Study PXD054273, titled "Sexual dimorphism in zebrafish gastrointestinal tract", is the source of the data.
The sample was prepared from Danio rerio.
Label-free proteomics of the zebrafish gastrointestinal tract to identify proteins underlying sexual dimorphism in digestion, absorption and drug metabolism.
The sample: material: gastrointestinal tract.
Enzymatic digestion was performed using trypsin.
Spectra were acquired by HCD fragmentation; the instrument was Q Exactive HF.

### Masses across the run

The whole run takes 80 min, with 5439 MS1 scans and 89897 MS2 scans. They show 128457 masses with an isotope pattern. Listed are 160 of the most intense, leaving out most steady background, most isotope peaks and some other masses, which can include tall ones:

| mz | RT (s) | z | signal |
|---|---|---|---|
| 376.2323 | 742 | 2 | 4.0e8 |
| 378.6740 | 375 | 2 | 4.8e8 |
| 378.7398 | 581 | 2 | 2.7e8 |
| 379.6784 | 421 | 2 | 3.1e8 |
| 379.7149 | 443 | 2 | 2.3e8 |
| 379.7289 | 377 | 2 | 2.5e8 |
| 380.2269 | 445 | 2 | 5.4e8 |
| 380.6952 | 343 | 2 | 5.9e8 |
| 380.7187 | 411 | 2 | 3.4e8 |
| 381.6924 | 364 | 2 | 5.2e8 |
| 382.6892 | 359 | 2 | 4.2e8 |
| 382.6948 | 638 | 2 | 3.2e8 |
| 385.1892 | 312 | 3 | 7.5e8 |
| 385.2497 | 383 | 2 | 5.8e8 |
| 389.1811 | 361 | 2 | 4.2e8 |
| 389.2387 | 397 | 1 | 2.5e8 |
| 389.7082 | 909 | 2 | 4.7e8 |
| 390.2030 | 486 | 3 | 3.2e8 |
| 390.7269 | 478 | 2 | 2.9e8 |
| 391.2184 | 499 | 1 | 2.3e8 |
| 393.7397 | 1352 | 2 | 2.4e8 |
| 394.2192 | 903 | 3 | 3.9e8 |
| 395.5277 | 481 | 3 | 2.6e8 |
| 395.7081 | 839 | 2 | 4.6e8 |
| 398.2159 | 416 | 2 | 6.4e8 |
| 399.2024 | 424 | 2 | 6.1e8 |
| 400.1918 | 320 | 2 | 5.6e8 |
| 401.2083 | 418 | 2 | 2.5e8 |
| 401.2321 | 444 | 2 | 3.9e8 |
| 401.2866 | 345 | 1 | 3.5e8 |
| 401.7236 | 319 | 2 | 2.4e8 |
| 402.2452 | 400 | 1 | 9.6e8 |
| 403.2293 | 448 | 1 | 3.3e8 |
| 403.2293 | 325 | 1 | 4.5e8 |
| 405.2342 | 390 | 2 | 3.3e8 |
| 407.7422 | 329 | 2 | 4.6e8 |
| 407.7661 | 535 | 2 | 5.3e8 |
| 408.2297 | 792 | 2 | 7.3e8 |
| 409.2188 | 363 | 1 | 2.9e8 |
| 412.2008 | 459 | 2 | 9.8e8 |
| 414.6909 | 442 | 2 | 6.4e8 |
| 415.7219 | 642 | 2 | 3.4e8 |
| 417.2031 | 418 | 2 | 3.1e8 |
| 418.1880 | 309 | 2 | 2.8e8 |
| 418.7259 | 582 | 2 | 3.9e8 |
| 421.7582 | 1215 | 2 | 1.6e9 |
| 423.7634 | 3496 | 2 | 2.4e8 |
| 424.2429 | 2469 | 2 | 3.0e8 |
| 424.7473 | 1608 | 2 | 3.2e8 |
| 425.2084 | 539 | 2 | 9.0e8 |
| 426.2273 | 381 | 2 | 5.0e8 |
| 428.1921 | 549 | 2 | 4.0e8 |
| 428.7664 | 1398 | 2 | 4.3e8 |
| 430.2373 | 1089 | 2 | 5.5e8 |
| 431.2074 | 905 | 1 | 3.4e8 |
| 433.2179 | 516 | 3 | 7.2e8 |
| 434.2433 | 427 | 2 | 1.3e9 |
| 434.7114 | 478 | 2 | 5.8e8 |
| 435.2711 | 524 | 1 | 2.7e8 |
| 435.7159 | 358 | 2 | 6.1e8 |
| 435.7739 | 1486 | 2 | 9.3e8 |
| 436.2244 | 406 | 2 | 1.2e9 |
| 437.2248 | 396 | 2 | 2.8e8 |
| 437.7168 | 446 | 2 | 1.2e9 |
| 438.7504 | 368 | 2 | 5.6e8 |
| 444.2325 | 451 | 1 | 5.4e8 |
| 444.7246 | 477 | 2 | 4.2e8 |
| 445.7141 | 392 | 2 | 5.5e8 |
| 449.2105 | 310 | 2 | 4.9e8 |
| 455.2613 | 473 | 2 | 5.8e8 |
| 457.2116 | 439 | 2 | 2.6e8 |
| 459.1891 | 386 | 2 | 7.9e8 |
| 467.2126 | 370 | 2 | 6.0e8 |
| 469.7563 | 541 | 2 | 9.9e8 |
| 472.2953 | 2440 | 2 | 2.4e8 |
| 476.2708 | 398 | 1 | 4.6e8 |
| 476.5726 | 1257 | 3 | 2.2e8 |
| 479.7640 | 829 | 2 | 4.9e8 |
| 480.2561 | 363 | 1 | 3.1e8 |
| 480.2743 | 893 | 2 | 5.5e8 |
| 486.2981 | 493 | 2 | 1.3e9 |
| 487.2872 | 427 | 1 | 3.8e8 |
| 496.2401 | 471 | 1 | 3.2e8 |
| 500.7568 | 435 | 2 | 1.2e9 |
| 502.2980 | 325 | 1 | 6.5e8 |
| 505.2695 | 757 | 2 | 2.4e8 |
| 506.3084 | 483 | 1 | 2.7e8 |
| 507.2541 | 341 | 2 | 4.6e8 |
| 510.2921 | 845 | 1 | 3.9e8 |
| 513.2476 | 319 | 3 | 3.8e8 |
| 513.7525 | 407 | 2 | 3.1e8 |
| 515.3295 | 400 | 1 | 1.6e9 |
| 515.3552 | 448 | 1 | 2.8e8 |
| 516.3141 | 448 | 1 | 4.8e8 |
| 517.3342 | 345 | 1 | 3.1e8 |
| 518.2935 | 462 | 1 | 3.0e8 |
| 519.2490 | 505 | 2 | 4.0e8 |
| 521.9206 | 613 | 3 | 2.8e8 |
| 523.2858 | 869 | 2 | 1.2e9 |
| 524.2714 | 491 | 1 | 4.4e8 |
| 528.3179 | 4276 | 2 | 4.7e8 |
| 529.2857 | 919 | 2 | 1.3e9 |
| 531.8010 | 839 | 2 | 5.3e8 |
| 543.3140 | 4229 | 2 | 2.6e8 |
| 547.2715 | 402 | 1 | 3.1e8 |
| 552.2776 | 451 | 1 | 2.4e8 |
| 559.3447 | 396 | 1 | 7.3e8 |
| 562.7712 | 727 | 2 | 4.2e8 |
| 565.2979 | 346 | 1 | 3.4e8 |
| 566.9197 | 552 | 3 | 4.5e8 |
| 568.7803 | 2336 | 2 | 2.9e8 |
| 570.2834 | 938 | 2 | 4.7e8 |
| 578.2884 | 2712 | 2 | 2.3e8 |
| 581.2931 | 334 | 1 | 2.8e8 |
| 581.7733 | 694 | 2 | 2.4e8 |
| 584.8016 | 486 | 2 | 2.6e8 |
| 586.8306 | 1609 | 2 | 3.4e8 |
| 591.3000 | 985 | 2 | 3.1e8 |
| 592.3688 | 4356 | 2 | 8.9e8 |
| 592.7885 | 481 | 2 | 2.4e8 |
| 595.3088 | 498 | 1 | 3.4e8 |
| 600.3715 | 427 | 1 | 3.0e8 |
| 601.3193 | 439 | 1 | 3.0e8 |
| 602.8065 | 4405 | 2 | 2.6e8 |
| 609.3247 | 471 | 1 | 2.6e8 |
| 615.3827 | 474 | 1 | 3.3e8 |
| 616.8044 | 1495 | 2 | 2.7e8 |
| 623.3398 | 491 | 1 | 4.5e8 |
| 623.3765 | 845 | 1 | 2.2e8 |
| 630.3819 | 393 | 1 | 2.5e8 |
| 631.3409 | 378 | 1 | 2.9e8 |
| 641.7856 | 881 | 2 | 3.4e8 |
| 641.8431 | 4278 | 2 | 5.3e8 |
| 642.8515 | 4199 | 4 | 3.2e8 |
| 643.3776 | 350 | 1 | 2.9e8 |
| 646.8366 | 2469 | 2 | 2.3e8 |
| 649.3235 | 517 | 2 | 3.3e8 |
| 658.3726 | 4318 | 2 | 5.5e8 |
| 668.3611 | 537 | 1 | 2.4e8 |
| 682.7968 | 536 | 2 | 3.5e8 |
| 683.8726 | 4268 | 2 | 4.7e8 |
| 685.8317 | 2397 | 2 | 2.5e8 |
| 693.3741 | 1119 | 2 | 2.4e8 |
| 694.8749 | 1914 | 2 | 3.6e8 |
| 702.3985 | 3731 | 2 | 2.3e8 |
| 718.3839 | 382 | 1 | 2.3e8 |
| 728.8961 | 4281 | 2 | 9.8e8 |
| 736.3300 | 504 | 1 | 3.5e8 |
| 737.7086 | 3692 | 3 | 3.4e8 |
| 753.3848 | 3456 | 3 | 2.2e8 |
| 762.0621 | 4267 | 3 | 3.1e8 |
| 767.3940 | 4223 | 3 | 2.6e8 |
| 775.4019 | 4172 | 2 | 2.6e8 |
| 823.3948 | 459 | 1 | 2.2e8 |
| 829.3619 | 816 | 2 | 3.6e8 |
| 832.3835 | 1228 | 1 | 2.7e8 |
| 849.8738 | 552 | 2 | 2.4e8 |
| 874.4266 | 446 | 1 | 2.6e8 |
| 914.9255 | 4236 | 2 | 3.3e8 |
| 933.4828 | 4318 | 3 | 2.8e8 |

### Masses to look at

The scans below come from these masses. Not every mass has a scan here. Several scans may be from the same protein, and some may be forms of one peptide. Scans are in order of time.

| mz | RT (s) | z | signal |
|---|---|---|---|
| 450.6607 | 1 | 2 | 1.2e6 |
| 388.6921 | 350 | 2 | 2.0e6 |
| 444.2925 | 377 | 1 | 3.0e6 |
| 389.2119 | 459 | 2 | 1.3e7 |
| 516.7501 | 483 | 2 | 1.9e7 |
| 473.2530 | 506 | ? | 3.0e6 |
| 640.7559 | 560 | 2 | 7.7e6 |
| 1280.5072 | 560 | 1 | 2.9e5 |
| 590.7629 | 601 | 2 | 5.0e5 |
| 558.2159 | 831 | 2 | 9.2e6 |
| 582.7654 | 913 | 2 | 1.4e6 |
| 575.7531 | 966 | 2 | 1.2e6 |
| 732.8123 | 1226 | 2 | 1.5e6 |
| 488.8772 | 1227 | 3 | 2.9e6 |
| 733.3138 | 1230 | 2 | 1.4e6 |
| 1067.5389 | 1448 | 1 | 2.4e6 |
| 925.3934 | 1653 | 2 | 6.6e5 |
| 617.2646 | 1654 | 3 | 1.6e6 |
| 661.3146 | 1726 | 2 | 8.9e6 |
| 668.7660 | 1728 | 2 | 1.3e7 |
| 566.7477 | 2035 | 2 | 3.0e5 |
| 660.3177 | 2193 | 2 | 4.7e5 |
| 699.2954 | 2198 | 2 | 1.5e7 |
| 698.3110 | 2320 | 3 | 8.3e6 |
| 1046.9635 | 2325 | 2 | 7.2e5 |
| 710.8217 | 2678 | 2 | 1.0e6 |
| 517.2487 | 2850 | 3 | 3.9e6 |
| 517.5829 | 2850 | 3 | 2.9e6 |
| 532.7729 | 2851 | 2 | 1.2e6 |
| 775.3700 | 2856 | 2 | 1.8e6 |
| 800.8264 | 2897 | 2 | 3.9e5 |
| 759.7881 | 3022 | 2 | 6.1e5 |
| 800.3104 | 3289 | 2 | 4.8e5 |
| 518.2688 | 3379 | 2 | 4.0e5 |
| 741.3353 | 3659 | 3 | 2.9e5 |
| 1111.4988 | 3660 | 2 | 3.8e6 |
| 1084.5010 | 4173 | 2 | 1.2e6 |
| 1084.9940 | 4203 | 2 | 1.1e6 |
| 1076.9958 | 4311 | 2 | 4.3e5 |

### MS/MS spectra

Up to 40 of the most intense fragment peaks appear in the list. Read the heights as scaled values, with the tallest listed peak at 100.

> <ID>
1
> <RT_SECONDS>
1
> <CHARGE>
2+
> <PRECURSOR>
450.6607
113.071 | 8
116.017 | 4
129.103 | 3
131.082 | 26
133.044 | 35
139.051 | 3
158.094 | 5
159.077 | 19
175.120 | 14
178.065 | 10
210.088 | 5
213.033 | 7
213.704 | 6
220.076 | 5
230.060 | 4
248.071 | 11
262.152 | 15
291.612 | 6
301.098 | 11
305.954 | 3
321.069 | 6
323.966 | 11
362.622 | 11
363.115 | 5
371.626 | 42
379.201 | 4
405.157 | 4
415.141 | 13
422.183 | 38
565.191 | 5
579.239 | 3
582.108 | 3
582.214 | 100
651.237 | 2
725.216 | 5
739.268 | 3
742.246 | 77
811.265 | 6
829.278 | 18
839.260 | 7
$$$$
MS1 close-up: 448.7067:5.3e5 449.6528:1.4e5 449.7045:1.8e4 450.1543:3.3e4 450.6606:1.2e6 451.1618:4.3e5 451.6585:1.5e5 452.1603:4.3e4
Candidate sequences:
1) ASC[Carbamidomethyl]C[Carbamidomethyl]C[Carbamidomethyl]SR (99%)
From: Fibrillin-1 (fbn1, A0AC58HW06)
Fragment ions:
ion	m/z
y1	175.120
y2	262.152
y3	422.183
y4	582.214
y4^2	291.612
y5	742.246
y5^2	371.626
y6	829.278
y6^2	415.141
b2	159.077
y1-NH3	158.094
y3-NH3	405.157
y4-NH3	565.191
y5-NH3	725.216
y5-H2O^2	362.622
y5-NH3^2	363.115
y6-H2O	811.265
b3-H2O	301.098
a2	131.082
internal SC[Carbamidomethyl]-CO	220.076
internal SC[Carbamidomethyl]-H2O	230.060
internal SC[Carbamidomethyl]	248.071
internal C[Carbamidomethyl]C[Carbamidomethyl]	321.069
imm(C(cam))	133.044

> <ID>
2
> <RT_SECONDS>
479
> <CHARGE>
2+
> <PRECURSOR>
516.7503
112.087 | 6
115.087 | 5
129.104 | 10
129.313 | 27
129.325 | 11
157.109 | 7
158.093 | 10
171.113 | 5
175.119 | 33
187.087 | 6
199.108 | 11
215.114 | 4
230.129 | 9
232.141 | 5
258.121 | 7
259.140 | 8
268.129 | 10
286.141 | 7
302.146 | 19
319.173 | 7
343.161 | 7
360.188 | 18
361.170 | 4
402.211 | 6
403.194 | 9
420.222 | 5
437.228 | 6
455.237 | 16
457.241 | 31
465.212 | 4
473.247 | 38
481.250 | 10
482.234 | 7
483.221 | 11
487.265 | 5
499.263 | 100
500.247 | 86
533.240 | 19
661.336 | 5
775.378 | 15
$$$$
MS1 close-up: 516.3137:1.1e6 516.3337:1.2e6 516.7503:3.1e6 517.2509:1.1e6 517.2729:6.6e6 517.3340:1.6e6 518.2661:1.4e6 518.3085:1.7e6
Candidate sequences:
1) AWNKPC[Carbamidomethyl]EK (90%)
From: Fibrillin-1 (fbn1, A0AC58HW06)
Fragment ions:
ion	m/z
y4	533.240
y5	661.336
y6	775.378
b2	258.121
y1-H2O	129.104
a2	230.129

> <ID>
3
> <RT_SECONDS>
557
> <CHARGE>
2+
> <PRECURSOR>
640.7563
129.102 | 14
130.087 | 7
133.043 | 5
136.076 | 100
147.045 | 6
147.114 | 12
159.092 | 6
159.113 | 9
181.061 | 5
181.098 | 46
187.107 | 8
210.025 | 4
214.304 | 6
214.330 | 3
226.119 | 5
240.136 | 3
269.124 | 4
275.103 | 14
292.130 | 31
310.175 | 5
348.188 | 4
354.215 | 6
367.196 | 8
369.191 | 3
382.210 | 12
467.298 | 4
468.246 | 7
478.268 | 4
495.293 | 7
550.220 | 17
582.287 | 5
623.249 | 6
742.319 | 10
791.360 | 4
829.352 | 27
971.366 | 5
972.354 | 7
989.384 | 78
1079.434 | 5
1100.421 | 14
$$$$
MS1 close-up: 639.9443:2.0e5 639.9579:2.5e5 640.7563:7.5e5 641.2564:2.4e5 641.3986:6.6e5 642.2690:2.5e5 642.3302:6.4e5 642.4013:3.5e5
Candidate sequences:
1) YQC[Carbamidomethyl]SC[Carbamidomethyl]NTGYK (99%)
From: Fibrillin-1 (fbn1, A0AC58HW06)
Fragment ions:
ion	m/z
y1	147.114
y2	310.175
y3	367.196
y4	468.246
y5	582.287
y6	742.319
y7	829.352
y8	989.384
b2	292.130
y1-H2O	129.102
y1-NH3	130.087
y8-H2O	971.366
y8-NH3	972.354
y9-NH3	1100.421
y9-H2O^2	550.220
b2-NH3	275.103
imm(C(cam))	133.043
imm(Y)	136.076

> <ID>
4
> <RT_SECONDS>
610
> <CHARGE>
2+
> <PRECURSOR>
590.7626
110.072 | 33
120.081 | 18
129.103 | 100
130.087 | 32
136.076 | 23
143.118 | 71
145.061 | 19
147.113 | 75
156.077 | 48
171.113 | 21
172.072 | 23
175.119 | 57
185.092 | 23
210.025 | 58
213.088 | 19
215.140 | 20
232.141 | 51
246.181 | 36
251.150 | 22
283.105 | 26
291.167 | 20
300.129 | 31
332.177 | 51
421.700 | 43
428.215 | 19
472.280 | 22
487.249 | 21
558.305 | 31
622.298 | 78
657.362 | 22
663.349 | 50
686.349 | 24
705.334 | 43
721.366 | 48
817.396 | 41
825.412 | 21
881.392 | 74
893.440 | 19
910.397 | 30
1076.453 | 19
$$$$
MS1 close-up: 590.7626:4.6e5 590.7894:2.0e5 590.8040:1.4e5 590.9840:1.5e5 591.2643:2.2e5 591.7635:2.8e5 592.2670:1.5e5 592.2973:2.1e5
Candidate sequences:
1) NGQC[Carbamidomethyl]VNM[Dioxidation]IGR (85%)
From: Fibrillin-1 (fbn1, A0AC58HW06)
Fragment ions:
ion	m/z
y1	175.119
y2	232.141
y5	622.298
y6	721.366
y7	881.392
b2	172.072
b3	300.129
b3-NH3	283.105

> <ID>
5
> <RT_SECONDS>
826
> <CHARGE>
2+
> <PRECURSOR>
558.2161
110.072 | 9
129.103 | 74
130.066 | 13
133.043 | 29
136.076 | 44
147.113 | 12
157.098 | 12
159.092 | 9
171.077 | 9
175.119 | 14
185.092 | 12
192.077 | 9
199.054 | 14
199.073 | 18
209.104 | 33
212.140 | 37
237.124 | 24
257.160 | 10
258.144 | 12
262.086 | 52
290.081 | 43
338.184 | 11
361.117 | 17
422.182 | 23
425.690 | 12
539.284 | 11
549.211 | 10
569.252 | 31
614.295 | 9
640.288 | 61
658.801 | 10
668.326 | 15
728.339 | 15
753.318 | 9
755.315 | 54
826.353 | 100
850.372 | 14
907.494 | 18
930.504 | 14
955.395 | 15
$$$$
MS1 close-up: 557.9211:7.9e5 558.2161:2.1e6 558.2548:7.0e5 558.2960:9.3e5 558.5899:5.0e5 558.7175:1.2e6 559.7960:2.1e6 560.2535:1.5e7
Candidate sequences:
1) C[Carbamidomethyl]EADAFC[Carbamidomethyl]SR (99%)
From: Fibrillin-1 (fbn1, A0AC58HW06)
Fragment ions:
ion	m/z
y1	175.119
y3	422.182
y4	569.252
y5	640.288
y6	755.315
y7	826.353
y8	955.395
b2	290.081
b3	361.117
a1	133.043
a2	262.086
p-H2O^2	549.211

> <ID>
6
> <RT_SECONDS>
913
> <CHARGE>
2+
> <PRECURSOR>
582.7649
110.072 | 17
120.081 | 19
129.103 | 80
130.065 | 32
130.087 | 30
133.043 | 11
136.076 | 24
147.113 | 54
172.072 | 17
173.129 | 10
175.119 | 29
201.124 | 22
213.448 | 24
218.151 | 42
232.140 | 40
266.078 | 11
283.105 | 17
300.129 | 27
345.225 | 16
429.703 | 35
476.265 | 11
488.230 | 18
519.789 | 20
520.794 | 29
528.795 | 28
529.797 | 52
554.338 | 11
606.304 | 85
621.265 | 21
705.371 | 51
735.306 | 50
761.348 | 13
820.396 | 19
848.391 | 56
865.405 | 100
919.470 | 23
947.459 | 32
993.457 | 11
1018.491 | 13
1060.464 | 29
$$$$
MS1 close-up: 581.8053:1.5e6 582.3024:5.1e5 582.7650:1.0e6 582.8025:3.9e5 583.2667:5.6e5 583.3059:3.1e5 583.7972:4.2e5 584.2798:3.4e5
Against scan 4, this peptide measures about 16.00 Da lighter. The peaks in common include that scan's b2, b3, y1 and y2. Moved by the same mass: that scan's y5 to 606.304, y6 to 705.371, y7 to 865.405.
Candidate sequences:
1) NGQC[Carbamidomethyl]VNM[Oxidation]IGR (99%)
From: Fibrillin-1 (fbn1, A0AC58HW06)
Fragment ions:
ion	m/z
y1	175.119
y2	232.140
y3	345.225
y5	606.304
y6	705.371
y7	865.405
y8	993.457
b2	172.072
b3	300.129
b3-NH3	283.105
imm(C(cam))	133.043

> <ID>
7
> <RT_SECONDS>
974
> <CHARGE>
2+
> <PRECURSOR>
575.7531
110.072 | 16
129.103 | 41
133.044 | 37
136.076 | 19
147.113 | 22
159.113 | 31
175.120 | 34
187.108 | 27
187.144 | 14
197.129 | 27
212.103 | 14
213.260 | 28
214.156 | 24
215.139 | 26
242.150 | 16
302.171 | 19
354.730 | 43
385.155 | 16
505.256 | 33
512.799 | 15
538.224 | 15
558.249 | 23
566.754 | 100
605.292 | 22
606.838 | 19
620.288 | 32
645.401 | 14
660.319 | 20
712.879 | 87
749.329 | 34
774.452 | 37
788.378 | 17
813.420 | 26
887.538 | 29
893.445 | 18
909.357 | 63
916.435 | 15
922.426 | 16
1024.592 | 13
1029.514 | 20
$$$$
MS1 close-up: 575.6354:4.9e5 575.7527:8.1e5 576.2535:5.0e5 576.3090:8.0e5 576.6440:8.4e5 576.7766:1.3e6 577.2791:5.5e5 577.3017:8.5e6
Candidate sequences:
1) QLC[Carbamidomethyl]EN[Deamidated]GLC[Carbamidomethyl]R (99%)
From: Fibrillin-1 (fbn1, A0AC58HW06)
Fragment ions:
ion	m/z
y1	175.120
y4	505.256
y5	620.288
y6	749.329
y7	909.357
b2	242.150
b3-NH3	385.155
a2	214.156
p-H2O^2	566.754
imm(C(cam))	133.044

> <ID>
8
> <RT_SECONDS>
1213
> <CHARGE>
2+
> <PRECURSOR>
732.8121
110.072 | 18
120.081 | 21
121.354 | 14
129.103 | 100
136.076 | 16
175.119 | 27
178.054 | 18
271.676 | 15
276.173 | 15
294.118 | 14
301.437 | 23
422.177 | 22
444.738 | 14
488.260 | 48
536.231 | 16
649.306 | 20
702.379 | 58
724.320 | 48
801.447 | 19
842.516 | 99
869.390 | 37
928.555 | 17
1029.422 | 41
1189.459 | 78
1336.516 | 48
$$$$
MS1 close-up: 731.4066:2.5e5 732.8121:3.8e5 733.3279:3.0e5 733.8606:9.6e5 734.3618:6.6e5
Candidate sequences:
1) KFC[Carbamidomethyl]C[Carbamidomethyl]C[Carbamidomethyl]SYNIGR (95%)
From: Fibrillin-1 (fbn1, A0AC58HW06)
Fragment ions:
ion	m/z
y1	175.119
y7	869.390
y8	1029.422
y9	1189.459
y10	1336.516
b2	276.173
imm(F)	120.081
imm(Y)	136.076

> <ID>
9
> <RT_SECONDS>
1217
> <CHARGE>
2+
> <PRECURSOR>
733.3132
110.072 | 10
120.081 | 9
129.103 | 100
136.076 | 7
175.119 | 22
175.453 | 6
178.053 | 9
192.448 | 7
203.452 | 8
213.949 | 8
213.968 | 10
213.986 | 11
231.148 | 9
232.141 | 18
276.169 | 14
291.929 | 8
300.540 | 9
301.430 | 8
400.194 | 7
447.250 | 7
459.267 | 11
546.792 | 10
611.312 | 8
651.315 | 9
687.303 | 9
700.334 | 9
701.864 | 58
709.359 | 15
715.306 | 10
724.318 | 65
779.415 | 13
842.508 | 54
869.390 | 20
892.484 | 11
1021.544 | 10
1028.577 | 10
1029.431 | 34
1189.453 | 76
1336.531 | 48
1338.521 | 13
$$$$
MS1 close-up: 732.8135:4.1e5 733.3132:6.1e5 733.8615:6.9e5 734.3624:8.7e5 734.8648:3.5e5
Candidate sequences:
1) KFC[Carbamidomethyl]C[Carbamidomethyl]C[Carbamidomethyl]SYNIGR selected as M+1 (99%)
From: Fibrillin-1 (fbn1, A0AC58HW06)
Fragment ions:
ion	m/z
y1	175.119
y2	232.141
y4	459.267
y6	709.359
y7	869.390
y8	1029.431
y9	1189.453
y10	1336.531
b2	276.169
imm(F)	120.081
imm(Y)	136.076

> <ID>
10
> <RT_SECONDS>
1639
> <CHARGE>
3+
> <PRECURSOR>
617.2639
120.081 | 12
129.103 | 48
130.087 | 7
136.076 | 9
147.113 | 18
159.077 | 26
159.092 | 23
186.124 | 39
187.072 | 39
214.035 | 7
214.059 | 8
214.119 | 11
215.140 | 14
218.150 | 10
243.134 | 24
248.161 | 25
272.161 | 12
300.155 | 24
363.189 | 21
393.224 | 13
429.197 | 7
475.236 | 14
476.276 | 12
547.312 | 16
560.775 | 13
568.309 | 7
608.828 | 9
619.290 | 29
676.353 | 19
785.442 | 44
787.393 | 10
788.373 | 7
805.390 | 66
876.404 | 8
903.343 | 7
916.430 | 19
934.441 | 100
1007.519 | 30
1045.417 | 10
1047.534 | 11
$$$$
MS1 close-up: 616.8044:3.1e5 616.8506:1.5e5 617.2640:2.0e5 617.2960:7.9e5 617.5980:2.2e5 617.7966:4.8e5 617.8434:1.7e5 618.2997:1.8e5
Candidate sequences:
1) SHC[Carbamidomethyl]C[Carbamidomethyl]STLGAAWGSPC[Carbamidomethyl]AK (90%)
From: Fibrillin-1 (fbn1, A0AC58HW06)
Fragment ions:
ion	m/z
y1	147.113
y2	218.150
y4	475.236
y6	619.290
y8	876.404
b8	903.343
b10	1045.417
y1-H2O	129.103
y1-NH3	130.087
imm(W)	159.092
Likely also present: DAIEQEAIDTK, 2+, precursor 616.80. Ions: b2 187.072, y2 248.161, b3 300.155, y3 363.189, b4 429.197, y5 547.312, y6 676.353

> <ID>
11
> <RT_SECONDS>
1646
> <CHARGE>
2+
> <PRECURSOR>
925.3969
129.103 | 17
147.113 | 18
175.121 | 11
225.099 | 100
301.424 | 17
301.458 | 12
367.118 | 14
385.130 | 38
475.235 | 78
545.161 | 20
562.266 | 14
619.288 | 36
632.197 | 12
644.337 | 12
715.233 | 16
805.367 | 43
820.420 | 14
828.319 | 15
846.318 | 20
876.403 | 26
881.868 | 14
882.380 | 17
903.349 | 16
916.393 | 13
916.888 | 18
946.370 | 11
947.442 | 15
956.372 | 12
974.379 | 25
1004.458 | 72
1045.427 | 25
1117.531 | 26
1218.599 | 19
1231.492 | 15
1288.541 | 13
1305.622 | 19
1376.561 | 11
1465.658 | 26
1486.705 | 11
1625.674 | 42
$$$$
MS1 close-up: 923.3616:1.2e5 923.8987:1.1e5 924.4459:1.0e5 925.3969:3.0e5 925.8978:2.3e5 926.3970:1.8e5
The same neutral mass as scan 10, in a different charge state and at about the same time. Shared peaks include that scan's b8, b10, y1, y4, y6 and y8.
Candidate sequences:
1) SHC[Carbamidomethyl]C[Carbamidomethyl]STLGAAWGSPC[Carbamidomethyl]AK (99%)
From: Fibrillin-1 (fbn1, A0AC58HW06)
Fragment ions:
ion	m/z
y1	147.113
y4	475.235
y5	562.266
y6	619.288
y7	805.367
y8	876.403
y9	947.442
y10	1004.458
y11	1117.531
y12	1218.599
y13	1305.622
y14	1465.658
y15	1625.674
y16^2	881.868
b2	225.099
b3	385.130
b4	545.161
b5	632.197
b7	846.318
b8	903.349
b9	974.379
b10	1045.427
b11	1231.492
b12	1288.541
y1-H2O	129.103
b3-H2O	367.118
b6-H2O	715.233
b7-H2O	828.319
b9-H2O	956.372
p-H2O^2	916.393
p-NH3^2	916.888

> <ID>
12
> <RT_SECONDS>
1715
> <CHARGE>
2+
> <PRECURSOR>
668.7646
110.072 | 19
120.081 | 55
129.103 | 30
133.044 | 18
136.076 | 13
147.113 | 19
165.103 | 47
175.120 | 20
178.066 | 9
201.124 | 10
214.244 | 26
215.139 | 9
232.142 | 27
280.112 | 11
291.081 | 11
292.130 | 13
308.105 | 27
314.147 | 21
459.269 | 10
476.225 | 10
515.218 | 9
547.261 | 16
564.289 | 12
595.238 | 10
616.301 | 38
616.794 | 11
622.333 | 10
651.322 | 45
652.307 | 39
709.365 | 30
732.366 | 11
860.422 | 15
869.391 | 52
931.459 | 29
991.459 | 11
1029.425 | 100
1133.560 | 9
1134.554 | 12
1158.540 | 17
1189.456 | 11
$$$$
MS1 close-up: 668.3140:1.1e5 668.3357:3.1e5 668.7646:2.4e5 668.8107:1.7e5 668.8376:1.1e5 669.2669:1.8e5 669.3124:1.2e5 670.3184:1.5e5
Against scan 8, the neutral mass is about 128.10 Da lighter. Recurring here: scan 8's y1, y7, y8 and y9.
Candidate sequences:
1) FC[Carbamidomethyl]C[Carbamidomethyl]C[Carbamidomethyl]SYNIGR (99%)
From: Fibrillin-1 (fbn1, A0AC58HW06)
Fragment ions:
ion	m/z
y1	175.120
y2	232.142
y4	459.269
y5	622.333
y6	709.365
y7	869.391
y8	1029.425
y8^2	515.218
y9	1189.456
y9^2	595.238
b2	308.105
a2	280.112
imm(F)	120.081
imm(C(cam))	133.044
imm(Y)	136.076

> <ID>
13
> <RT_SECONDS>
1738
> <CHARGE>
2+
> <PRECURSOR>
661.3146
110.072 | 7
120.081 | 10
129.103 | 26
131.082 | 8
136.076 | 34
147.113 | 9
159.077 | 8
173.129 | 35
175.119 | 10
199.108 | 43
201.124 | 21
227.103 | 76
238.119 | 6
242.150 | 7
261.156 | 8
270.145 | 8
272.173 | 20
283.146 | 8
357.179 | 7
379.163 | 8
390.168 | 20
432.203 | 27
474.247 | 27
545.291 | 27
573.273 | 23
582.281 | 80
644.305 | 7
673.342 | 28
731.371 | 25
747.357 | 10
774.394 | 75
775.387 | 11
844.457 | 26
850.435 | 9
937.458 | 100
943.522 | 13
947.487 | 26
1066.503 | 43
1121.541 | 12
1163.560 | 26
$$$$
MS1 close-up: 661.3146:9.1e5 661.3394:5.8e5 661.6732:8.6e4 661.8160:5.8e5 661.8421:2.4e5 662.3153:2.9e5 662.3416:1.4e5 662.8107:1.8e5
Candidate sequences:
1) GTPEYTQLC[Carbamidomethyl]PR (99%)
From: Fibrillin-1 (fbn1, A0AC58HW06)
Fragment ions:
ion	m/z
y1	175.119
y2	272.173
y3	432.203
y4	545.291
y5	673.342
y6	774.394
y7	937.458
y8	1066.503
y9	1163.560
y9^2	582.281
b2	159.077
y9-H2O^2	573.273
b3-H2O	238.119
a2	131.082
internal TP	199.108
internal PE	227.103
internal QL	242.150
internal PEY	390.168
imm(Y)	136.076

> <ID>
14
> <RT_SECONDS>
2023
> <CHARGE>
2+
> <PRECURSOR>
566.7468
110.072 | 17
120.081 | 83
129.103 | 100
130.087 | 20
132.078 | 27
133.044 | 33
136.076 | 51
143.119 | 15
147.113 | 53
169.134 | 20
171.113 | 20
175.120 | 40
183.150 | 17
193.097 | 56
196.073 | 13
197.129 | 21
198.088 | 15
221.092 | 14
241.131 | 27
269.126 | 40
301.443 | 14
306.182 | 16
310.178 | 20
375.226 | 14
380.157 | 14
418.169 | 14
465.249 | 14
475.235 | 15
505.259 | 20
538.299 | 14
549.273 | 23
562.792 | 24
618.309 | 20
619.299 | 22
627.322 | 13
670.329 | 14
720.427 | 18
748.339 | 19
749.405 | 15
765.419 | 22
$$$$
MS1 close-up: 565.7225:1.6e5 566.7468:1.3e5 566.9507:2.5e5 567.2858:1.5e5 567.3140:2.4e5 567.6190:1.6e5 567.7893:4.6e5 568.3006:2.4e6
Candidate sequences:
1) [Gln->pyro-Glu]-QLC[Carbamidomethyl]ENGLC[Carbamidomethyl]R (90%)
From: Fibrillin-1 (fbn1, A0AC58HW06)
Fragment ions:
ion	m/z
y1	175.120
y4	505.259
y5	619.299
y6	748.339
a2	197.129
imm(C(cam))	133.044

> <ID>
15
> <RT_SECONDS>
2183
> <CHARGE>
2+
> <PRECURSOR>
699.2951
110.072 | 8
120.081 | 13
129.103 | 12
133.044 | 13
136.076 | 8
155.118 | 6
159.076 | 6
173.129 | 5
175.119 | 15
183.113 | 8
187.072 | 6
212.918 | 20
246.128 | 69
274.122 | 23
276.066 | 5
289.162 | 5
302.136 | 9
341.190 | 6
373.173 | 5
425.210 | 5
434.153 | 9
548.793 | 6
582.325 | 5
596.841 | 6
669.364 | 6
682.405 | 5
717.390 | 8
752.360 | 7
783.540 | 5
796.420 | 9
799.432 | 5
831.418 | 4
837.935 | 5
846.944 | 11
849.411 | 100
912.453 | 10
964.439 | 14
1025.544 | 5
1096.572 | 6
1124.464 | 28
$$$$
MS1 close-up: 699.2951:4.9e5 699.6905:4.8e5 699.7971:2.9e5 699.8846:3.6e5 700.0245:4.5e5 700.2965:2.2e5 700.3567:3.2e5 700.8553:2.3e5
Candidate sequences:
1) C[Carbamidomethyl]LC[Carbamidomethyl]DPGYELDR (99%)
From: Fibrillin-1 (fbn1, A0AC58HW06)
Fragment ions:
ion	m/z
y1	175.119
y6	752.360
y7	849.411
y7^2	425.210
y8	964.439
y9	1124.464
b2	274.122
b3	434.153
a1	133.044
a2	246.128
internal C[Carbamidomethyl]D	276.066
imm(Y)	136.076

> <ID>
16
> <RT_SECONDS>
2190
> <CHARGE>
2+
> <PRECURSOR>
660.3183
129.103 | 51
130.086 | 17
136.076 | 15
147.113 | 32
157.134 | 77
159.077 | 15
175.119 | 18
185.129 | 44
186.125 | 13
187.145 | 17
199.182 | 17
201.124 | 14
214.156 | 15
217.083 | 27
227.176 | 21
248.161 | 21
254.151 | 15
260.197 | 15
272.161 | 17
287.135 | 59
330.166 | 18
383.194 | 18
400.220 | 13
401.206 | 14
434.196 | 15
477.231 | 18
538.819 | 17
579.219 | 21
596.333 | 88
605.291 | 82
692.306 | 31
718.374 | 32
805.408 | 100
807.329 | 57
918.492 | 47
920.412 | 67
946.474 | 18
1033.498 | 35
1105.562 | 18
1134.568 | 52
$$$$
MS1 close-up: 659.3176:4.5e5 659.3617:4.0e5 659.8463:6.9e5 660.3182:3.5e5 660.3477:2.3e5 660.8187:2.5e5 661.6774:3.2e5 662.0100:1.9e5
Candidate sequences:
1) TGQIIDIDEC[Carbamidomethyl]R (99%)
From: Fibrillin-1 (fbn1, A0AC58HW06)
Fragment ions:
ion	m/z
y1	175.119
y4	579.219
y5	692.306
y6	807.329
y7	920.412
y8	1033.498
b2	159.077
b3	287.135
b4	400.220
b4-NH3	383.194

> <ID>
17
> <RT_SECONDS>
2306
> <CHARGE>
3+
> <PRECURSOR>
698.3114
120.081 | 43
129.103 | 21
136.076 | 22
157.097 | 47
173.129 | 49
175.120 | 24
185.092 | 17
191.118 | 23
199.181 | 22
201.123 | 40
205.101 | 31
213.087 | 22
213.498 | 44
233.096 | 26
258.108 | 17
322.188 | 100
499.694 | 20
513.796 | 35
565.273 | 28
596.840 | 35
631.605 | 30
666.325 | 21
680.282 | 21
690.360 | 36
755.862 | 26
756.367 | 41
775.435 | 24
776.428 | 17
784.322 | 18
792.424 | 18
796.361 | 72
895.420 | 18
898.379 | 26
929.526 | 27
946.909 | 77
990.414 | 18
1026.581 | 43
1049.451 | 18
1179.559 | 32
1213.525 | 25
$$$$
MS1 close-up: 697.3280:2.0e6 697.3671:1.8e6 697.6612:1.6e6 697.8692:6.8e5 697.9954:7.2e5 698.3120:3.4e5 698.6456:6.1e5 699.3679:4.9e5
Candidate sequences: none found

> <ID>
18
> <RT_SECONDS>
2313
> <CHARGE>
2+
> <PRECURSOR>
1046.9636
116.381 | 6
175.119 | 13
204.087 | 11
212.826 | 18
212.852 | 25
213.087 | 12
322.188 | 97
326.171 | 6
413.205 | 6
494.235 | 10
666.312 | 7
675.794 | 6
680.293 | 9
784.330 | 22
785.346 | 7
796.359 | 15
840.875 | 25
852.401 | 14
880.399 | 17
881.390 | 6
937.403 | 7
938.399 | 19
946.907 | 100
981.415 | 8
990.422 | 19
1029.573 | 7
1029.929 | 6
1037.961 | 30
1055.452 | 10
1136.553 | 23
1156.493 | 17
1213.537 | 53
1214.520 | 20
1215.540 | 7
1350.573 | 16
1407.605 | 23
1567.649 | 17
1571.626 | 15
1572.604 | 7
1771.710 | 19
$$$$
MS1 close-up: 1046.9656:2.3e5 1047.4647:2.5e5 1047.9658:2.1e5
Candidate sequences: unknown

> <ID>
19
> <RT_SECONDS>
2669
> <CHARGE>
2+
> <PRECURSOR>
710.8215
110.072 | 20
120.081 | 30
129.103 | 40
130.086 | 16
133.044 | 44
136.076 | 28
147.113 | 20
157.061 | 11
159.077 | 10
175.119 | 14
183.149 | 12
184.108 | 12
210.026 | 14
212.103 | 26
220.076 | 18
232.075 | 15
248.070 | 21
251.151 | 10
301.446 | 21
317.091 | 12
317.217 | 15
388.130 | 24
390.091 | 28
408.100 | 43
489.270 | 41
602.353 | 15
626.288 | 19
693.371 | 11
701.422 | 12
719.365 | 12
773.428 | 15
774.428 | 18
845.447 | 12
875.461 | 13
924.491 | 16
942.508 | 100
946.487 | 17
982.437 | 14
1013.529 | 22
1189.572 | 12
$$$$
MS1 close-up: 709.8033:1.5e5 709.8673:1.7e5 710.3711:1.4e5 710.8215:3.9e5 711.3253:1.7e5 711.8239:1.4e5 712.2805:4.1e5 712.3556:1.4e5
Candidate sequences:
1) C[Carbamidomethyl]SC[Carbamidomethyl]APGWIGN[Deamidated]GIK (98%)
From: Fibrillin-1 (fbn1, A0AC58HW06)
Fragment ions:
ion	m/z
y1	147.113
y3	317.217
y5	489.270
y6	602.353
y8	845.447
y9	942.508
y10	1013.529
b2	248.070
b3	408.100
y1-H2O	129.103
y1-NH3	130.086
b3-H2O	390.091
a1	133.044
a2	220.076
internal C[Carbamidomethyl]A	232.075
internal PGWIGN[Deamidated]	626.288

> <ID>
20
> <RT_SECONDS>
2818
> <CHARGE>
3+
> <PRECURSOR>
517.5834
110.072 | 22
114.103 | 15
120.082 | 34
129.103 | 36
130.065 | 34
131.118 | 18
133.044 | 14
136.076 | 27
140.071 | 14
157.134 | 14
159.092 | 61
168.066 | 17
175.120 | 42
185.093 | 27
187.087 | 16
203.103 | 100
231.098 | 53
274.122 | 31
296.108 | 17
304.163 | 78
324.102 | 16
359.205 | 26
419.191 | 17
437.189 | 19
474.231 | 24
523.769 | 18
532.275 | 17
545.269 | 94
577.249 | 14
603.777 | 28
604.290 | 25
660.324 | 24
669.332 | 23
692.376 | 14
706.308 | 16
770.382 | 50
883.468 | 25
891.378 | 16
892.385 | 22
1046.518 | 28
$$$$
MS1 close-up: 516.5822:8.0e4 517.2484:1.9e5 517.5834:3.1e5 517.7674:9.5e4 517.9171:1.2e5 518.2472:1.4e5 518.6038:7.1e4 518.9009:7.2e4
Candidate sequences:
1) TELC[Carbamidomethyl]YLTHIDER selected as M+1 (99%)
From: Fibrillin-1 (fbn1, A0AC58HW06)
Fragment ions:
ion	m/z
y1	175.120
y2	304.163
y3	419.191
y4	532.275
y5	669.332
y6	770.382
y7	883.468
y8	1046.518
y8^2	523.769
y9^2	603.777
y10^2	660.324
b2	231.098
a2	203.103
internal LC[Carbamidomethyl]	274.122
internal C[Carbamidomethyl]Y-CO	296.108
internal C[Carbamidomethyl]Y	324.102
internal LC[Carbamidomethyl]Y	437.189
imm(H)	110.072
imm(C(cam))	133.044
imm(Y)	136.076

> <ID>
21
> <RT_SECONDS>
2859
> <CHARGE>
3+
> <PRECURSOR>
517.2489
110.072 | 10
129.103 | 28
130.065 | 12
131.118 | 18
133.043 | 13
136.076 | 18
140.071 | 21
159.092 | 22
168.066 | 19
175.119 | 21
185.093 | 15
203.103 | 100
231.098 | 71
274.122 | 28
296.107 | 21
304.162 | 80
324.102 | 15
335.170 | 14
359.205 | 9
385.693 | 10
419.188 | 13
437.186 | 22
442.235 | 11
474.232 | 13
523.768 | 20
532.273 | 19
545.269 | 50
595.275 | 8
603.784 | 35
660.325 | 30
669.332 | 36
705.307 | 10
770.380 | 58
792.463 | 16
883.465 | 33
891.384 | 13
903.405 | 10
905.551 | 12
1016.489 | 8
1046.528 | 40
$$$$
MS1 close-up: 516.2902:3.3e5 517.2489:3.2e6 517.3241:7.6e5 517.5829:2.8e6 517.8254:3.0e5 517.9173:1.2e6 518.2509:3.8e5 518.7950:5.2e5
Candidate sequences:
1) TELC[Carbamidomethyl]YLTHIDER (99%)
From: Fibrillin-1 (fbn1, A0AC58HW06)
Fragment ions:
ion	m/z
y1	175.119
y2	304.162
y3	419.188
y4	532.273
y5	669.332
y5^2	335.170
y6	770.380
y6^2	385.693
y7	883.465
y7^2	442.235
y8	1046.528
y8^2	523.768
y9^2	603.784
y10^2	660.325
b2	231.098
y9-NH3^2	595.275
a2	203.103
internal LC[Carbamidomethyl]	274.122
internal C[Carbamidomethyl]Y-CO	296.107
internal C[Carbamidomethyl]Y	324.102
internal LC[Carbamidomethyl]Y	437.186
imm(H)	110.072
imm(C(cam))	133.043
imm(Y)	136.076

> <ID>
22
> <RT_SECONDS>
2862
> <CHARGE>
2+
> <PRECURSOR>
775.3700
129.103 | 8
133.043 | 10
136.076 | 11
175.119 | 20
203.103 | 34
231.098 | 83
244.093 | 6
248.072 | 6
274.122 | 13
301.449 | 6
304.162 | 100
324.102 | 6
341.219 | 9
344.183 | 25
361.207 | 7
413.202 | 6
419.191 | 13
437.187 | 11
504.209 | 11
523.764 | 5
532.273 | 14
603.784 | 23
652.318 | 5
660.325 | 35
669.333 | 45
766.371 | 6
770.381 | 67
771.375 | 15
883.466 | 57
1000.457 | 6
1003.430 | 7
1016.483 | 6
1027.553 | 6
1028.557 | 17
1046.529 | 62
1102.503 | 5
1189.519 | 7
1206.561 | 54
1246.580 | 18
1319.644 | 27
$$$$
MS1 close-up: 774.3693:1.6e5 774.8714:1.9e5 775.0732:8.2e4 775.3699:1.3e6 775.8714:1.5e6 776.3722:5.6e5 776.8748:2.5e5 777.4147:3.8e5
Same neutral mass as scan 21, in a different charge state and at about the same time. Shared peaks include scan 21's y4, y5, y6, y7, y8, y8^2, y9^2 and y10^2.
Candidate sequences:
1) TELC[Carbamidomethyl]YLTHIDER (99%)
From: Fibrillin-1 (fbn1, A0AC58HW06)
Fragment ions:
ion	m/z
y1	175.119
y2	304.162
y3	419.191
y4	532.273
y5	669.333
y6	770.381
y7	883.466
y8	1046.529
y8^2	523.764
y9	1206.561
y9^2	603.784
y10	1319.644
y10^2	660.325
b2	231.098
b3	344.183
b4	504.209
b10	1246.580
b8-H2O	1000.457
a2	203.103
p-H2O^2	766.371
internal LC[Carbamidomethyl]	274.122
internal C[Carbamidomethyl]Y	324.102
internal LC[Carbamidomethyl]Y	437.187
imm(C(cam))	133.043
imm(Y)	136.076

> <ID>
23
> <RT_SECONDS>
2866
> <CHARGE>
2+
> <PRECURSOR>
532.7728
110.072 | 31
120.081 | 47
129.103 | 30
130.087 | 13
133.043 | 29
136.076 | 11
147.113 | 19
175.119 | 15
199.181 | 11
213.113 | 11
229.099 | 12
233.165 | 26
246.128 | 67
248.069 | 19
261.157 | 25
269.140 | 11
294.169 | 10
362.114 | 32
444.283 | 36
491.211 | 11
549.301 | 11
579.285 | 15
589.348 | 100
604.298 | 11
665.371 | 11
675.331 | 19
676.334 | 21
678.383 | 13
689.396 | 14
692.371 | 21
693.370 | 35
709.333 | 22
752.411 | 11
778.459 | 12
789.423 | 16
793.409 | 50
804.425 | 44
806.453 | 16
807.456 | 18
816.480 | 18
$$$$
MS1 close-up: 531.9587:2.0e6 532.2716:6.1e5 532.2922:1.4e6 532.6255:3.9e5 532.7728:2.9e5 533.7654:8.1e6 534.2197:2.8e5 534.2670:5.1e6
Candidate sequences:
1) C[Carbamidomethyl]SNIPGLFR selected as M+1 (95%)
From: Fibrillin-1 (fbn1, A0AC58HW06)
Fragment ions:
ion	m/z
y1	175.119
y5	589.348
y7	816.480
b2	248.069
b3	362.114
a1	133.043
imm(F)	120.081

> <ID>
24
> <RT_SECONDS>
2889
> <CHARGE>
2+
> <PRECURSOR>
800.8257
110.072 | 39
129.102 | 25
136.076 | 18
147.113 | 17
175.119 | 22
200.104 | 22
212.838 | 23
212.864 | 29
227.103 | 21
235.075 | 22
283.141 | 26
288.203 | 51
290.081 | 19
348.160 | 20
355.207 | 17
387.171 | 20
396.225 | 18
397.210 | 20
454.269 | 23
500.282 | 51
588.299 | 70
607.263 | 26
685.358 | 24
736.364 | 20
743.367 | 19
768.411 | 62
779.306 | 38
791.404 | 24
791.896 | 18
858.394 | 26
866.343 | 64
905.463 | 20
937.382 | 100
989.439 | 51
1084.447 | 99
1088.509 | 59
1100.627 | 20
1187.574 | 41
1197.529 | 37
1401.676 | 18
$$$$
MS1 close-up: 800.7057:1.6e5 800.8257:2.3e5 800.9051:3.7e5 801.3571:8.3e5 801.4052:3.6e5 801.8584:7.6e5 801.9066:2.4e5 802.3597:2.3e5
Candidate sequences:
1) C[Carbamidomethyl]EC[Carbamidomethyl]DMGFIPTADGK (90%)
From: Fibrillin-1 (fbn1, A0AC58HW06)
Fragment ions:
ion	m/z
y1	147.113
y6	588.299
y9	905.463
b2	290.081
y1-H2O	129.102
Likely also present: QATIVVMDQDPDIR, 2+, precursor 800.90. Ions: y1 175.119, b2 200.104, y2 288.203, y4 500.282, y6 743.367, y7 858.394, y8 989.439, y9 1088.509, y10 1187.574

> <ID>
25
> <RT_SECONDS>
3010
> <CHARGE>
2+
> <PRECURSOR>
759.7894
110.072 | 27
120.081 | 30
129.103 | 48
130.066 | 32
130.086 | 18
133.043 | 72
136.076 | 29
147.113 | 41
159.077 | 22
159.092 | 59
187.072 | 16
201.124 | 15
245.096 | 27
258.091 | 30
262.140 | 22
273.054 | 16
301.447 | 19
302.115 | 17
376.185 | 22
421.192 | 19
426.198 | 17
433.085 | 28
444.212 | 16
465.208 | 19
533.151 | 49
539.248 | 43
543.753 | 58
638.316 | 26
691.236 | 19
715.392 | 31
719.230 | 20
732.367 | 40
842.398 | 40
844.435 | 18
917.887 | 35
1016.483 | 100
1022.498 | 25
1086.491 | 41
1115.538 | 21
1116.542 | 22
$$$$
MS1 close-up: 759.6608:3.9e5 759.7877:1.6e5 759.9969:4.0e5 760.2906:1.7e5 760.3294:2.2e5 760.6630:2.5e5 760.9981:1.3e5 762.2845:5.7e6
Candidate sequences:
1) C[Pyro-carbamidomethyl]EC[Carbamidomethyl]PM[Oxidation]GFVYNDK (70%)
From: Fibrillin-1 (fbn1, A0AC58HW06), if the peptide is right
Fragment ions:
ion	m/z
y1	147.113
y2	262.140
y3	376.185
y4	539.248
y5	638.316
y7	842.398
y9	1086.491
y9^2	543.753
b2	273.054
b3	433.085
y1-H2O	129.103
y1-NH3	130.086
y9-CH4SO	1022.498
internal PM[Oxidation]G	302.115
imm(F)	120.081
imm(C(cam))	133.043
imm(Y)	136.076

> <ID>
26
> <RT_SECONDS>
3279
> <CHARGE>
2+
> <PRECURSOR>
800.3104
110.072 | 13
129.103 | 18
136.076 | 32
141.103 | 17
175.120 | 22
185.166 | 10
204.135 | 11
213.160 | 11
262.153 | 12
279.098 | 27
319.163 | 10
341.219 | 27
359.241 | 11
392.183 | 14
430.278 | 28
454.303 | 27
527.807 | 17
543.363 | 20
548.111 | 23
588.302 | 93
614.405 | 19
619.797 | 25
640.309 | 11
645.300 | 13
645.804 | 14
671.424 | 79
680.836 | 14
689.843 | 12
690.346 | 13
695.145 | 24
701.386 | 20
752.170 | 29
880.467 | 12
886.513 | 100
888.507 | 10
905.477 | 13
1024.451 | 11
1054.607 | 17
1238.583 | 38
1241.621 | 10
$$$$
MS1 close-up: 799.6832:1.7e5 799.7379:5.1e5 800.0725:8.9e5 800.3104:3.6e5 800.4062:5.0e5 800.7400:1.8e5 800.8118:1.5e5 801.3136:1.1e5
Candidate sequences:
1) C[Pyro-carbamidomethyl]EC[Carbamidomethyl]DM[Oxidation]GFIPTADGK (70%)
From: Fibrillin-1 (fbn1, A0AC58HW06), if the peptide is right
Fragment ions:
ion	m/z
y2	204.135
y3	319.163
y6	588.302
y7	701.386
y9	905.477
b4	548.111
b5	695.145
b6	752.170
y1-H2O	129.103

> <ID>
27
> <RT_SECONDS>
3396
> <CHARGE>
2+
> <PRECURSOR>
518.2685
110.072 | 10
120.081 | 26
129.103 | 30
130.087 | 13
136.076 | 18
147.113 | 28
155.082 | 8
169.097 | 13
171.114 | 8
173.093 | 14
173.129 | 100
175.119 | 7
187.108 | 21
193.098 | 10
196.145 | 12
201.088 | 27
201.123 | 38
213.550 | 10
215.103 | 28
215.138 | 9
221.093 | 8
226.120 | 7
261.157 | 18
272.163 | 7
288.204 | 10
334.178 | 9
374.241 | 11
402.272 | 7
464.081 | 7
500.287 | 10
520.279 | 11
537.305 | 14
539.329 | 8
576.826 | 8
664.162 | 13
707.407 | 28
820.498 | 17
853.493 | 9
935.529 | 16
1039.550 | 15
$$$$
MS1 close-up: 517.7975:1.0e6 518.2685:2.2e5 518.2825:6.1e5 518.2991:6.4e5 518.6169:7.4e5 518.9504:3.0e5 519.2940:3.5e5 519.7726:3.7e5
Candidate sequences:
1) GYALMPDLR (90%)
From: Fibrillin-1 (fbn1, A0AC58HW06)
Fragment ions:
ion	m/z
y1	175.119
y2	288.204
y4	500.287
b2	221.093
a2	193.098
imm(Y)	136.076
Likely also present: VDLGLYLNK, 2+, precursor 517.80. Ions: y1 147.113, b2 215.103, y2 261.157, y3 374.241, y4 537.305, y6 707.407, y7 820.498

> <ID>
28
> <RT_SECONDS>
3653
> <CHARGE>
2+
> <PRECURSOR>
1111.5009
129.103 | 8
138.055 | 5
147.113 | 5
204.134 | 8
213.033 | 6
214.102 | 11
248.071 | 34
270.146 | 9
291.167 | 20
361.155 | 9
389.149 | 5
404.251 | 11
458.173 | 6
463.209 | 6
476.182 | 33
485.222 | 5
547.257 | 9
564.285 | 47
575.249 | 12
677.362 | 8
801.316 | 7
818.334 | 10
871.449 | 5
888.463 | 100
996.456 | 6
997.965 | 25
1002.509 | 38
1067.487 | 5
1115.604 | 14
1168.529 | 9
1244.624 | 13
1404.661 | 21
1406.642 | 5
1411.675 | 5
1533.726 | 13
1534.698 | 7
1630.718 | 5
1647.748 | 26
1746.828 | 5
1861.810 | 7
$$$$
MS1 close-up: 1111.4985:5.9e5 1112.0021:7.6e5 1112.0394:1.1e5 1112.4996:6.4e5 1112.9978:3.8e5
Candidate sequences:
1) SC[Carbamidomethyl]LDVNEC[Carbamidomethyl]ELNPNIC[Carbamidomethyl]LSGK (99%)
From: Fibrillin-1 (fbn1, A0AC58HW06)
Fragment ions:
ion	m/z
y1	147.113
y2	204.134
y3	291.167
y4	404.251
y5	564.285
y6	677.362
y8	888.463
y9	1002.509
y11	1244.624
y12	1404.661
y14	1647.748
y15	1746.828
b2	248.071
b3	361.155
b4	476.182
b5	575.249
b7	818.334
y1-H2O	129.103
y5-NH3	547.257
y14-NH3	1630.718
b4-H2O	458.173
b7-NH3	801.316
internal C[Carbamidomethyl]LD	389.149
internal PNIC[Carbamidomethyl]	485.222

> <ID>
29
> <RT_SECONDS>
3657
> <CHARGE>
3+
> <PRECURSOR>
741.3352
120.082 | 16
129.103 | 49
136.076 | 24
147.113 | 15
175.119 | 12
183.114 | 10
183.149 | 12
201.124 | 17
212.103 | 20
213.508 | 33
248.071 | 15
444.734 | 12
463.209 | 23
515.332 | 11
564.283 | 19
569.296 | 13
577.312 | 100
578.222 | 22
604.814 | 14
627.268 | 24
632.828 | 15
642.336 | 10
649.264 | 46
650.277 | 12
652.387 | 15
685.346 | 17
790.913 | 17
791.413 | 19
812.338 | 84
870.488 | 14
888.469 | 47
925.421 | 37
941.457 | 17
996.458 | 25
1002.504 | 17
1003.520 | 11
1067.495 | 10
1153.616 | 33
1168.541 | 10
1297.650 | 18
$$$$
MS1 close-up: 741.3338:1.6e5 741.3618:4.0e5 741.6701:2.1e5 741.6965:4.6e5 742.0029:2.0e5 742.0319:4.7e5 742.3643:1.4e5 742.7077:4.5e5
Same neutral mass as scan 28, in a different charge state and at about the same time. Recurring here: that scan's b2, y1, y5, y8 and y9.
Candidate sequences:
1) SC[Carbamidomethyl]LDVNEC[Carbamidomethyl]ELNPNIC[Carbamidomethyl]LSGK (90%)
From: Fibrillin-1 (fbn1, A0AC58HW06)
Fragment ions:
ion	m/z
y1	147.113
y5	564.283
y7	791.413
y8	888.469
y8^2	444.734
y9	1002.504
b2	248.071
y1-H2O	129.103
Likely also present: KVPEGAETEITAALYADQC[Carbamidomethyl]R, 3+, precursor 741.36. Ions: y1 175.119, y3 463.209, y6 812.338, y7 925.421, b9 941.457, y8 996.458, y9 1067.495, y10 1168.541

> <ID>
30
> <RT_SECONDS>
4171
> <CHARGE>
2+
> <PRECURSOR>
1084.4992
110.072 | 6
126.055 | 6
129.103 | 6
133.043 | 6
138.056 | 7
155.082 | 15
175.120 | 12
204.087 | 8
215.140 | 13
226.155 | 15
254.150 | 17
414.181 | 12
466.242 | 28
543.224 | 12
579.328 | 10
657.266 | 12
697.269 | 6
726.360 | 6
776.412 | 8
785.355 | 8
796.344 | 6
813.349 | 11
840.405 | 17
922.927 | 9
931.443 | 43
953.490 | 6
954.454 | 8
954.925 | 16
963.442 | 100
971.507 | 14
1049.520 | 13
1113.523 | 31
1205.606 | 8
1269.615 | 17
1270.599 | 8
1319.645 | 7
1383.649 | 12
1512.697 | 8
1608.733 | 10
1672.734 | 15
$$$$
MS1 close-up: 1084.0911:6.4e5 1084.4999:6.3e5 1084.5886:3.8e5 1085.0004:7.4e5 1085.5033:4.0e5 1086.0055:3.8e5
Candidate sequences:
1) EIPGVC[Carbamidomethyl]ENGVC[Carbamidomethyl]INM[Oxidation]IGSFR (99%)
From: Fibrillin-1 (fbn1, A0AC58HW06)
Fragment ions:
ion	m/z
y1	175.120
y4	466.242
y5	579.328
y6	726.360
y7	840.405
y8	953.490
y9	1113.523
y11	1269.615
y12	1383.649
y13	1512.697
y14	1672.734
y17^2	963.442
b7	785.355
y7-CH4SO	776.412
y9-CH4SO	1049.520
y11-CH4SO	1205.606
y14-CH4SO	1608.733
y17-CH4SO^2	931.443
y17-NH3^2	954.925
a2	215.140
internal PG	155.082
internal PGV	254.150
internal PGVC[Carbamidomethyl]	414.181
internal PGVC[Carbamidomethyl]E	543.224
internal PGVC[Carbamidomethyl]EN	657.266
imm(C(cam))	133.043

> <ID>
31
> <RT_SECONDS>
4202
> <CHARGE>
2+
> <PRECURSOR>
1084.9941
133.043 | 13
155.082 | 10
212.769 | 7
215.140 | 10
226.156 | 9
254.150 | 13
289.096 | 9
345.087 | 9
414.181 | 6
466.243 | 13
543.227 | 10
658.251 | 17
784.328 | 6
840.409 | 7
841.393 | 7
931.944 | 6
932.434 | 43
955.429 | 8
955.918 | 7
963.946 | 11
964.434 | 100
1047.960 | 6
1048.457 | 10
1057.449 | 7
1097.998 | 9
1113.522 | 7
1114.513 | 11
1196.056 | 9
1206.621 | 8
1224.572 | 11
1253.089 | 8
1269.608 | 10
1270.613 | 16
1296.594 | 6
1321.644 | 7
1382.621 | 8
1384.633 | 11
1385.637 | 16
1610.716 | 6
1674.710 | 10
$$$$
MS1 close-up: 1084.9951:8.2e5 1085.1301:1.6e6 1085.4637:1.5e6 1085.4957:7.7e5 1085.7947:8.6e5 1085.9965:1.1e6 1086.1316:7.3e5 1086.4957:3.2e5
Candidate sequences:
1) EIPGVC[Carbamidomethyl]ENGVC[Carbamidomethyl]IN[Deamidated]M[Oxidation]IGSFR (45%)
2) EIPGVC[Carbamidomethyl]EN[Deamidated]GVC[Carbamidomethyl]INM[Oxidation]IGSFR (40%)
Same sequence; the site is what is uncertain.
From: Fibrillin-1 (fbn1, A0AC58HW06)
Fragment ions, taking the likeliest candidate:
ion	m/z
y4	466.243
y7	841.393
y9	1114.513
y11	1270.613
y12	1384.633
y17^2	963.946
y17-CH4SO^2	931.944
y17-NH3^2	955.429
a2	215.140
imm(C(cam))	133.043
y12 isotope	1385.637

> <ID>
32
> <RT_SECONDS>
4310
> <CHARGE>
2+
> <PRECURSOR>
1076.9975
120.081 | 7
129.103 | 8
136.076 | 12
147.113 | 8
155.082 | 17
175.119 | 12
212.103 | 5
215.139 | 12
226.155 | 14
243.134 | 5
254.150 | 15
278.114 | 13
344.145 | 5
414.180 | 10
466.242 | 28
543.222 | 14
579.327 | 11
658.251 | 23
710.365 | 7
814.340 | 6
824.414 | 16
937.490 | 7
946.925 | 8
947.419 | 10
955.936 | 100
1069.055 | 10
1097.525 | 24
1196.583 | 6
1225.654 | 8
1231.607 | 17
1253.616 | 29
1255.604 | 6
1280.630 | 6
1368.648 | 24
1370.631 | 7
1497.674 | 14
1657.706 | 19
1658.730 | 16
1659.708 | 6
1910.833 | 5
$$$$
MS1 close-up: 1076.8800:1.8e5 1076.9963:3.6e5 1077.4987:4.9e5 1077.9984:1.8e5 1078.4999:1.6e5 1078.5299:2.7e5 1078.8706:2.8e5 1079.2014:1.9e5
Compared with scan 30, the neutral mass is about 15.00 Da lighter. Recurring here: scan 30's y1, y4 and y5. Moved by the same mass, divided by the ion's charge: scan 30's y12 to 1368.648, y13 to 1497.674, y14 to 1657.706, y17^2 to 955.936.
Candidate sequences:
1) EIPGVC[Carbamidomethyl]EN[Deamidated]GVC[Carbamidomethyl]INMIGSFR (99%)
From: Fibrillin-1 (fbn1, A0AC58HW06)
Fragment ions:
ion	m/z
y1	175.119
y4	466.242
y5	579.327
y6	710.365
y7	824.414
y8	937.490
y9	1097.525
y10	1196.583
y11	1253.616
y12	1368.648
y13	1497.674
y14	1657.706
y17	1910.833
y17^2	955.936
b2	243.134
y17-H2O^2	946.925
y17-NH3^2	947.419
a2	215.139
internal PG	155.082
internal PGV	254.150
internal PGVC[Carbamidomethyl]	414.180
internal PGVC[Carbamidomethyl]E	543.222
internal PGVC[Carbamidomethyl]EN[Deamidated]	658.251
imm(F)	120.081

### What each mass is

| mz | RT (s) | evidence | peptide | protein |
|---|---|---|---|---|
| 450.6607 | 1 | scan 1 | ASC[Carbamidomethyl]C[Carbamidomethyl]C[Carbamidomethyl]SR | fbn1 |
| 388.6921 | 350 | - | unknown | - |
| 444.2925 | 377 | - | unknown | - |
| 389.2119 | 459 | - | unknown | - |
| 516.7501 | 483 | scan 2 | AWNKPC[Carbamidomethyl]EK | fbn1 |
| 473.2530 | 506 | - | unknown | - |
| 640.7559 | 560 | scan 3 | YQC[Carbamidomethyl]SC[Carbamidomethyl]NTGYK | fbn1 |
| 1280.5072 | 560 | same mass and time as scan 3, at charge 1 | YQC[Carbamidomethyl]SC[Carbamidomethyl]NTGYK | fbn1 |
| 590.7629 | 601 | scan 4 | NGQC[Carbamidomethyl]VNM[Dioxidation]IGR | fbn1 |
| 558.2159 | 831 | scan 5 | C[Carbamidomethyl]EADAFC[Carbamidomethyl]SR | fbn1 |
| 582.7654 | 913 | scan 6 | NGQC[Carbamidomethyl]VNM[Oxidation]IGR | fbn1 |
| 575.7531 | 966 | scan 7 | QLC[Carbamidomethyl]EN[Deamidated]GLC[Carbamidomethyl]R | fbn1 |
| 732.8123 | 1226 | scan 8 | KFC[Carbamidomethyl]C[Carbamidomethyl]C[Carbamidomethyl]SYNIGR | fbn1 |
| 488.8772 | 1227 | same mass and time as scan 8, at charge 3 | KFC[Carbamidomethyl]C[Carbamidomethyl]C[Carbamidomethyl]SYNIGR | fbn1 |
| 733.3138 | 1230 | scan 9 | KFC[Carbamidomethyl]C[Carbamidomethyl]C[Carbamidomethyl]SYNIGR selected as M+1 | fbn1 |
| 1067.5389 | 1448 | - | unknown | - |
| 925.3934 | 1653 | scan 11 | SHC[Carbamidomethyl]C[Carbamidomethyl]STLGAAWGSPC[Carbamidomethyl]AK | fbn1 |
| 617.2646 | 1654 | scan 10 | SHC[Carbamidomethyl]C[Carbamidomethyl]STLGAAWGSPC[Carbamidomethyl]AK | fbn1 |
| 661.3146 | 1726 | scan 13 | GTPEYTQLC[Carbamidomethyl]PR | fbn1 |
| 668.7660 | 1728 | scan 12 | FC[Carbamidomethyl]C[Carbamidomethyl]C[Carbamidomethyl]SYNIGR | fbn1 |
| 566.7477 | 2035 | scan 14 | [Gln->pyro-Glu]-QLC[Carbamidomethyl]ENGLC[Carbamidomethyl]R | fbn1 |
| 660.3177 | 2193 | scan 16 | TGQIIDIDEC[Carbamidomethyl]R | fbn1 |
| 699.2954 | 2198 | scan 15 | C[Carbamidomethyl]LC[Carbamidomethyl]DPGYELDR | fbn1 |
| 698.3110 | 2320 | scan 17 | unknown | - |
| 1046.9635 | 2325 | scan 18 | unknown | - |
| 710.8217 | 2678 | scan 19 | C[Carbamidomethyl]SC[Carbamidomethyl]APGWIGN[Deamidated]GIK | fbn1 |
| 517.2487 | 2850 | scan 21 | TELC[Carbamidomethyl]YLTHIDER | fbn1 |
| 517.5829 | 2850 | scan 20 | TELC[Carbamidomethyl]YLTHIDER selected as M+1 | fbn1 |
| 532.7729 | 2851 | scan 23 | C[Carbamidomethyl]SNIPGLFR selected as M+1 | fbn1 |
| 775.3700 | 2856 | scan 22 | TELC[Carbamidomethyl]YLTHIDER | fbn1 |
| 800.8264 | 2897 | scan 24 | C[Carbamidomethyl]EC[Carbamidomethyl]DMGFIPTADGK | fbn1 |
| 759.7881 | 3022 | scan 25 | C[Pyro-carbamidomethyl]EC[Carbamidomethyl]PM[Oxidation]GFVYNDK (uncertain) | fbn1, if the peptide is right |
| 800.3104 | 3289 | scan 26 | C[Pyro-carbamidomethyl]EC[Carbamidomethyl]DM[Oxidation]GFIPTADGK (uncertain) | fbn1, if the peptide is right |
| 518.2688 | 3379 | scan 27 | GYALMPDLR | fbn1 |
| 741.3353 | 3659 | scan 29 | SC[Carbamidomethyl]LDVNEC[Carbamidomethyl]ELNPNIC[Carbamidomethyl]LSGK | fbn1 |
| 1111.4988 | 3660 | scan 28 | SC[Carbamidomethyl]LDVNEC[Carbamidomethyl]ELNPNIC[Carbamidomethyl]LSGK | fbn1 |
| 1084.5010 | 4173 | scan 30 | EIPGVC[Carbamidomethyl]ENGVC[Carbamidomethyl]INM[Oxidation]IGSFR | fbn1 |
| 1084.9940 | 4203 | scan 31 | EIPGVC[Carbamidomethyl]ENGVC[Carbamidomethyl]IN[Deamidated]M[Oxidation]IGSFR (site uncertain) | fbn1 |
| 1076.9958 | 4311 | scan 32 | EIPGVC[Carbamidomethyl]EN[Deamidated]GVC[Carbamidomethyl]INMIGSFR | fbn1 |

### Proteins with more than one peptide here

- Scans 1, 2, 3, 4, 5, 6, 7, 8, 9, 10, 11, 12, 13, 14, 15, 16, 19, 20, 21, 22, 23, 24, 27, 28, 29, 30, 31 and 32: 19 peptides of Fibrillin-1 (fbn1, A0AC58HW06). These scans cover residues 815-823, 914-939, 996-1007, 1040-1050, 1208-1227, 1266-1274, 1317-1335, 1388-1400, 1469-1482, 1501-1520, 1601-1607, 1758-1776 and 1802-1831 of its 2898 residues. Scans 25 and 26 may belong here too.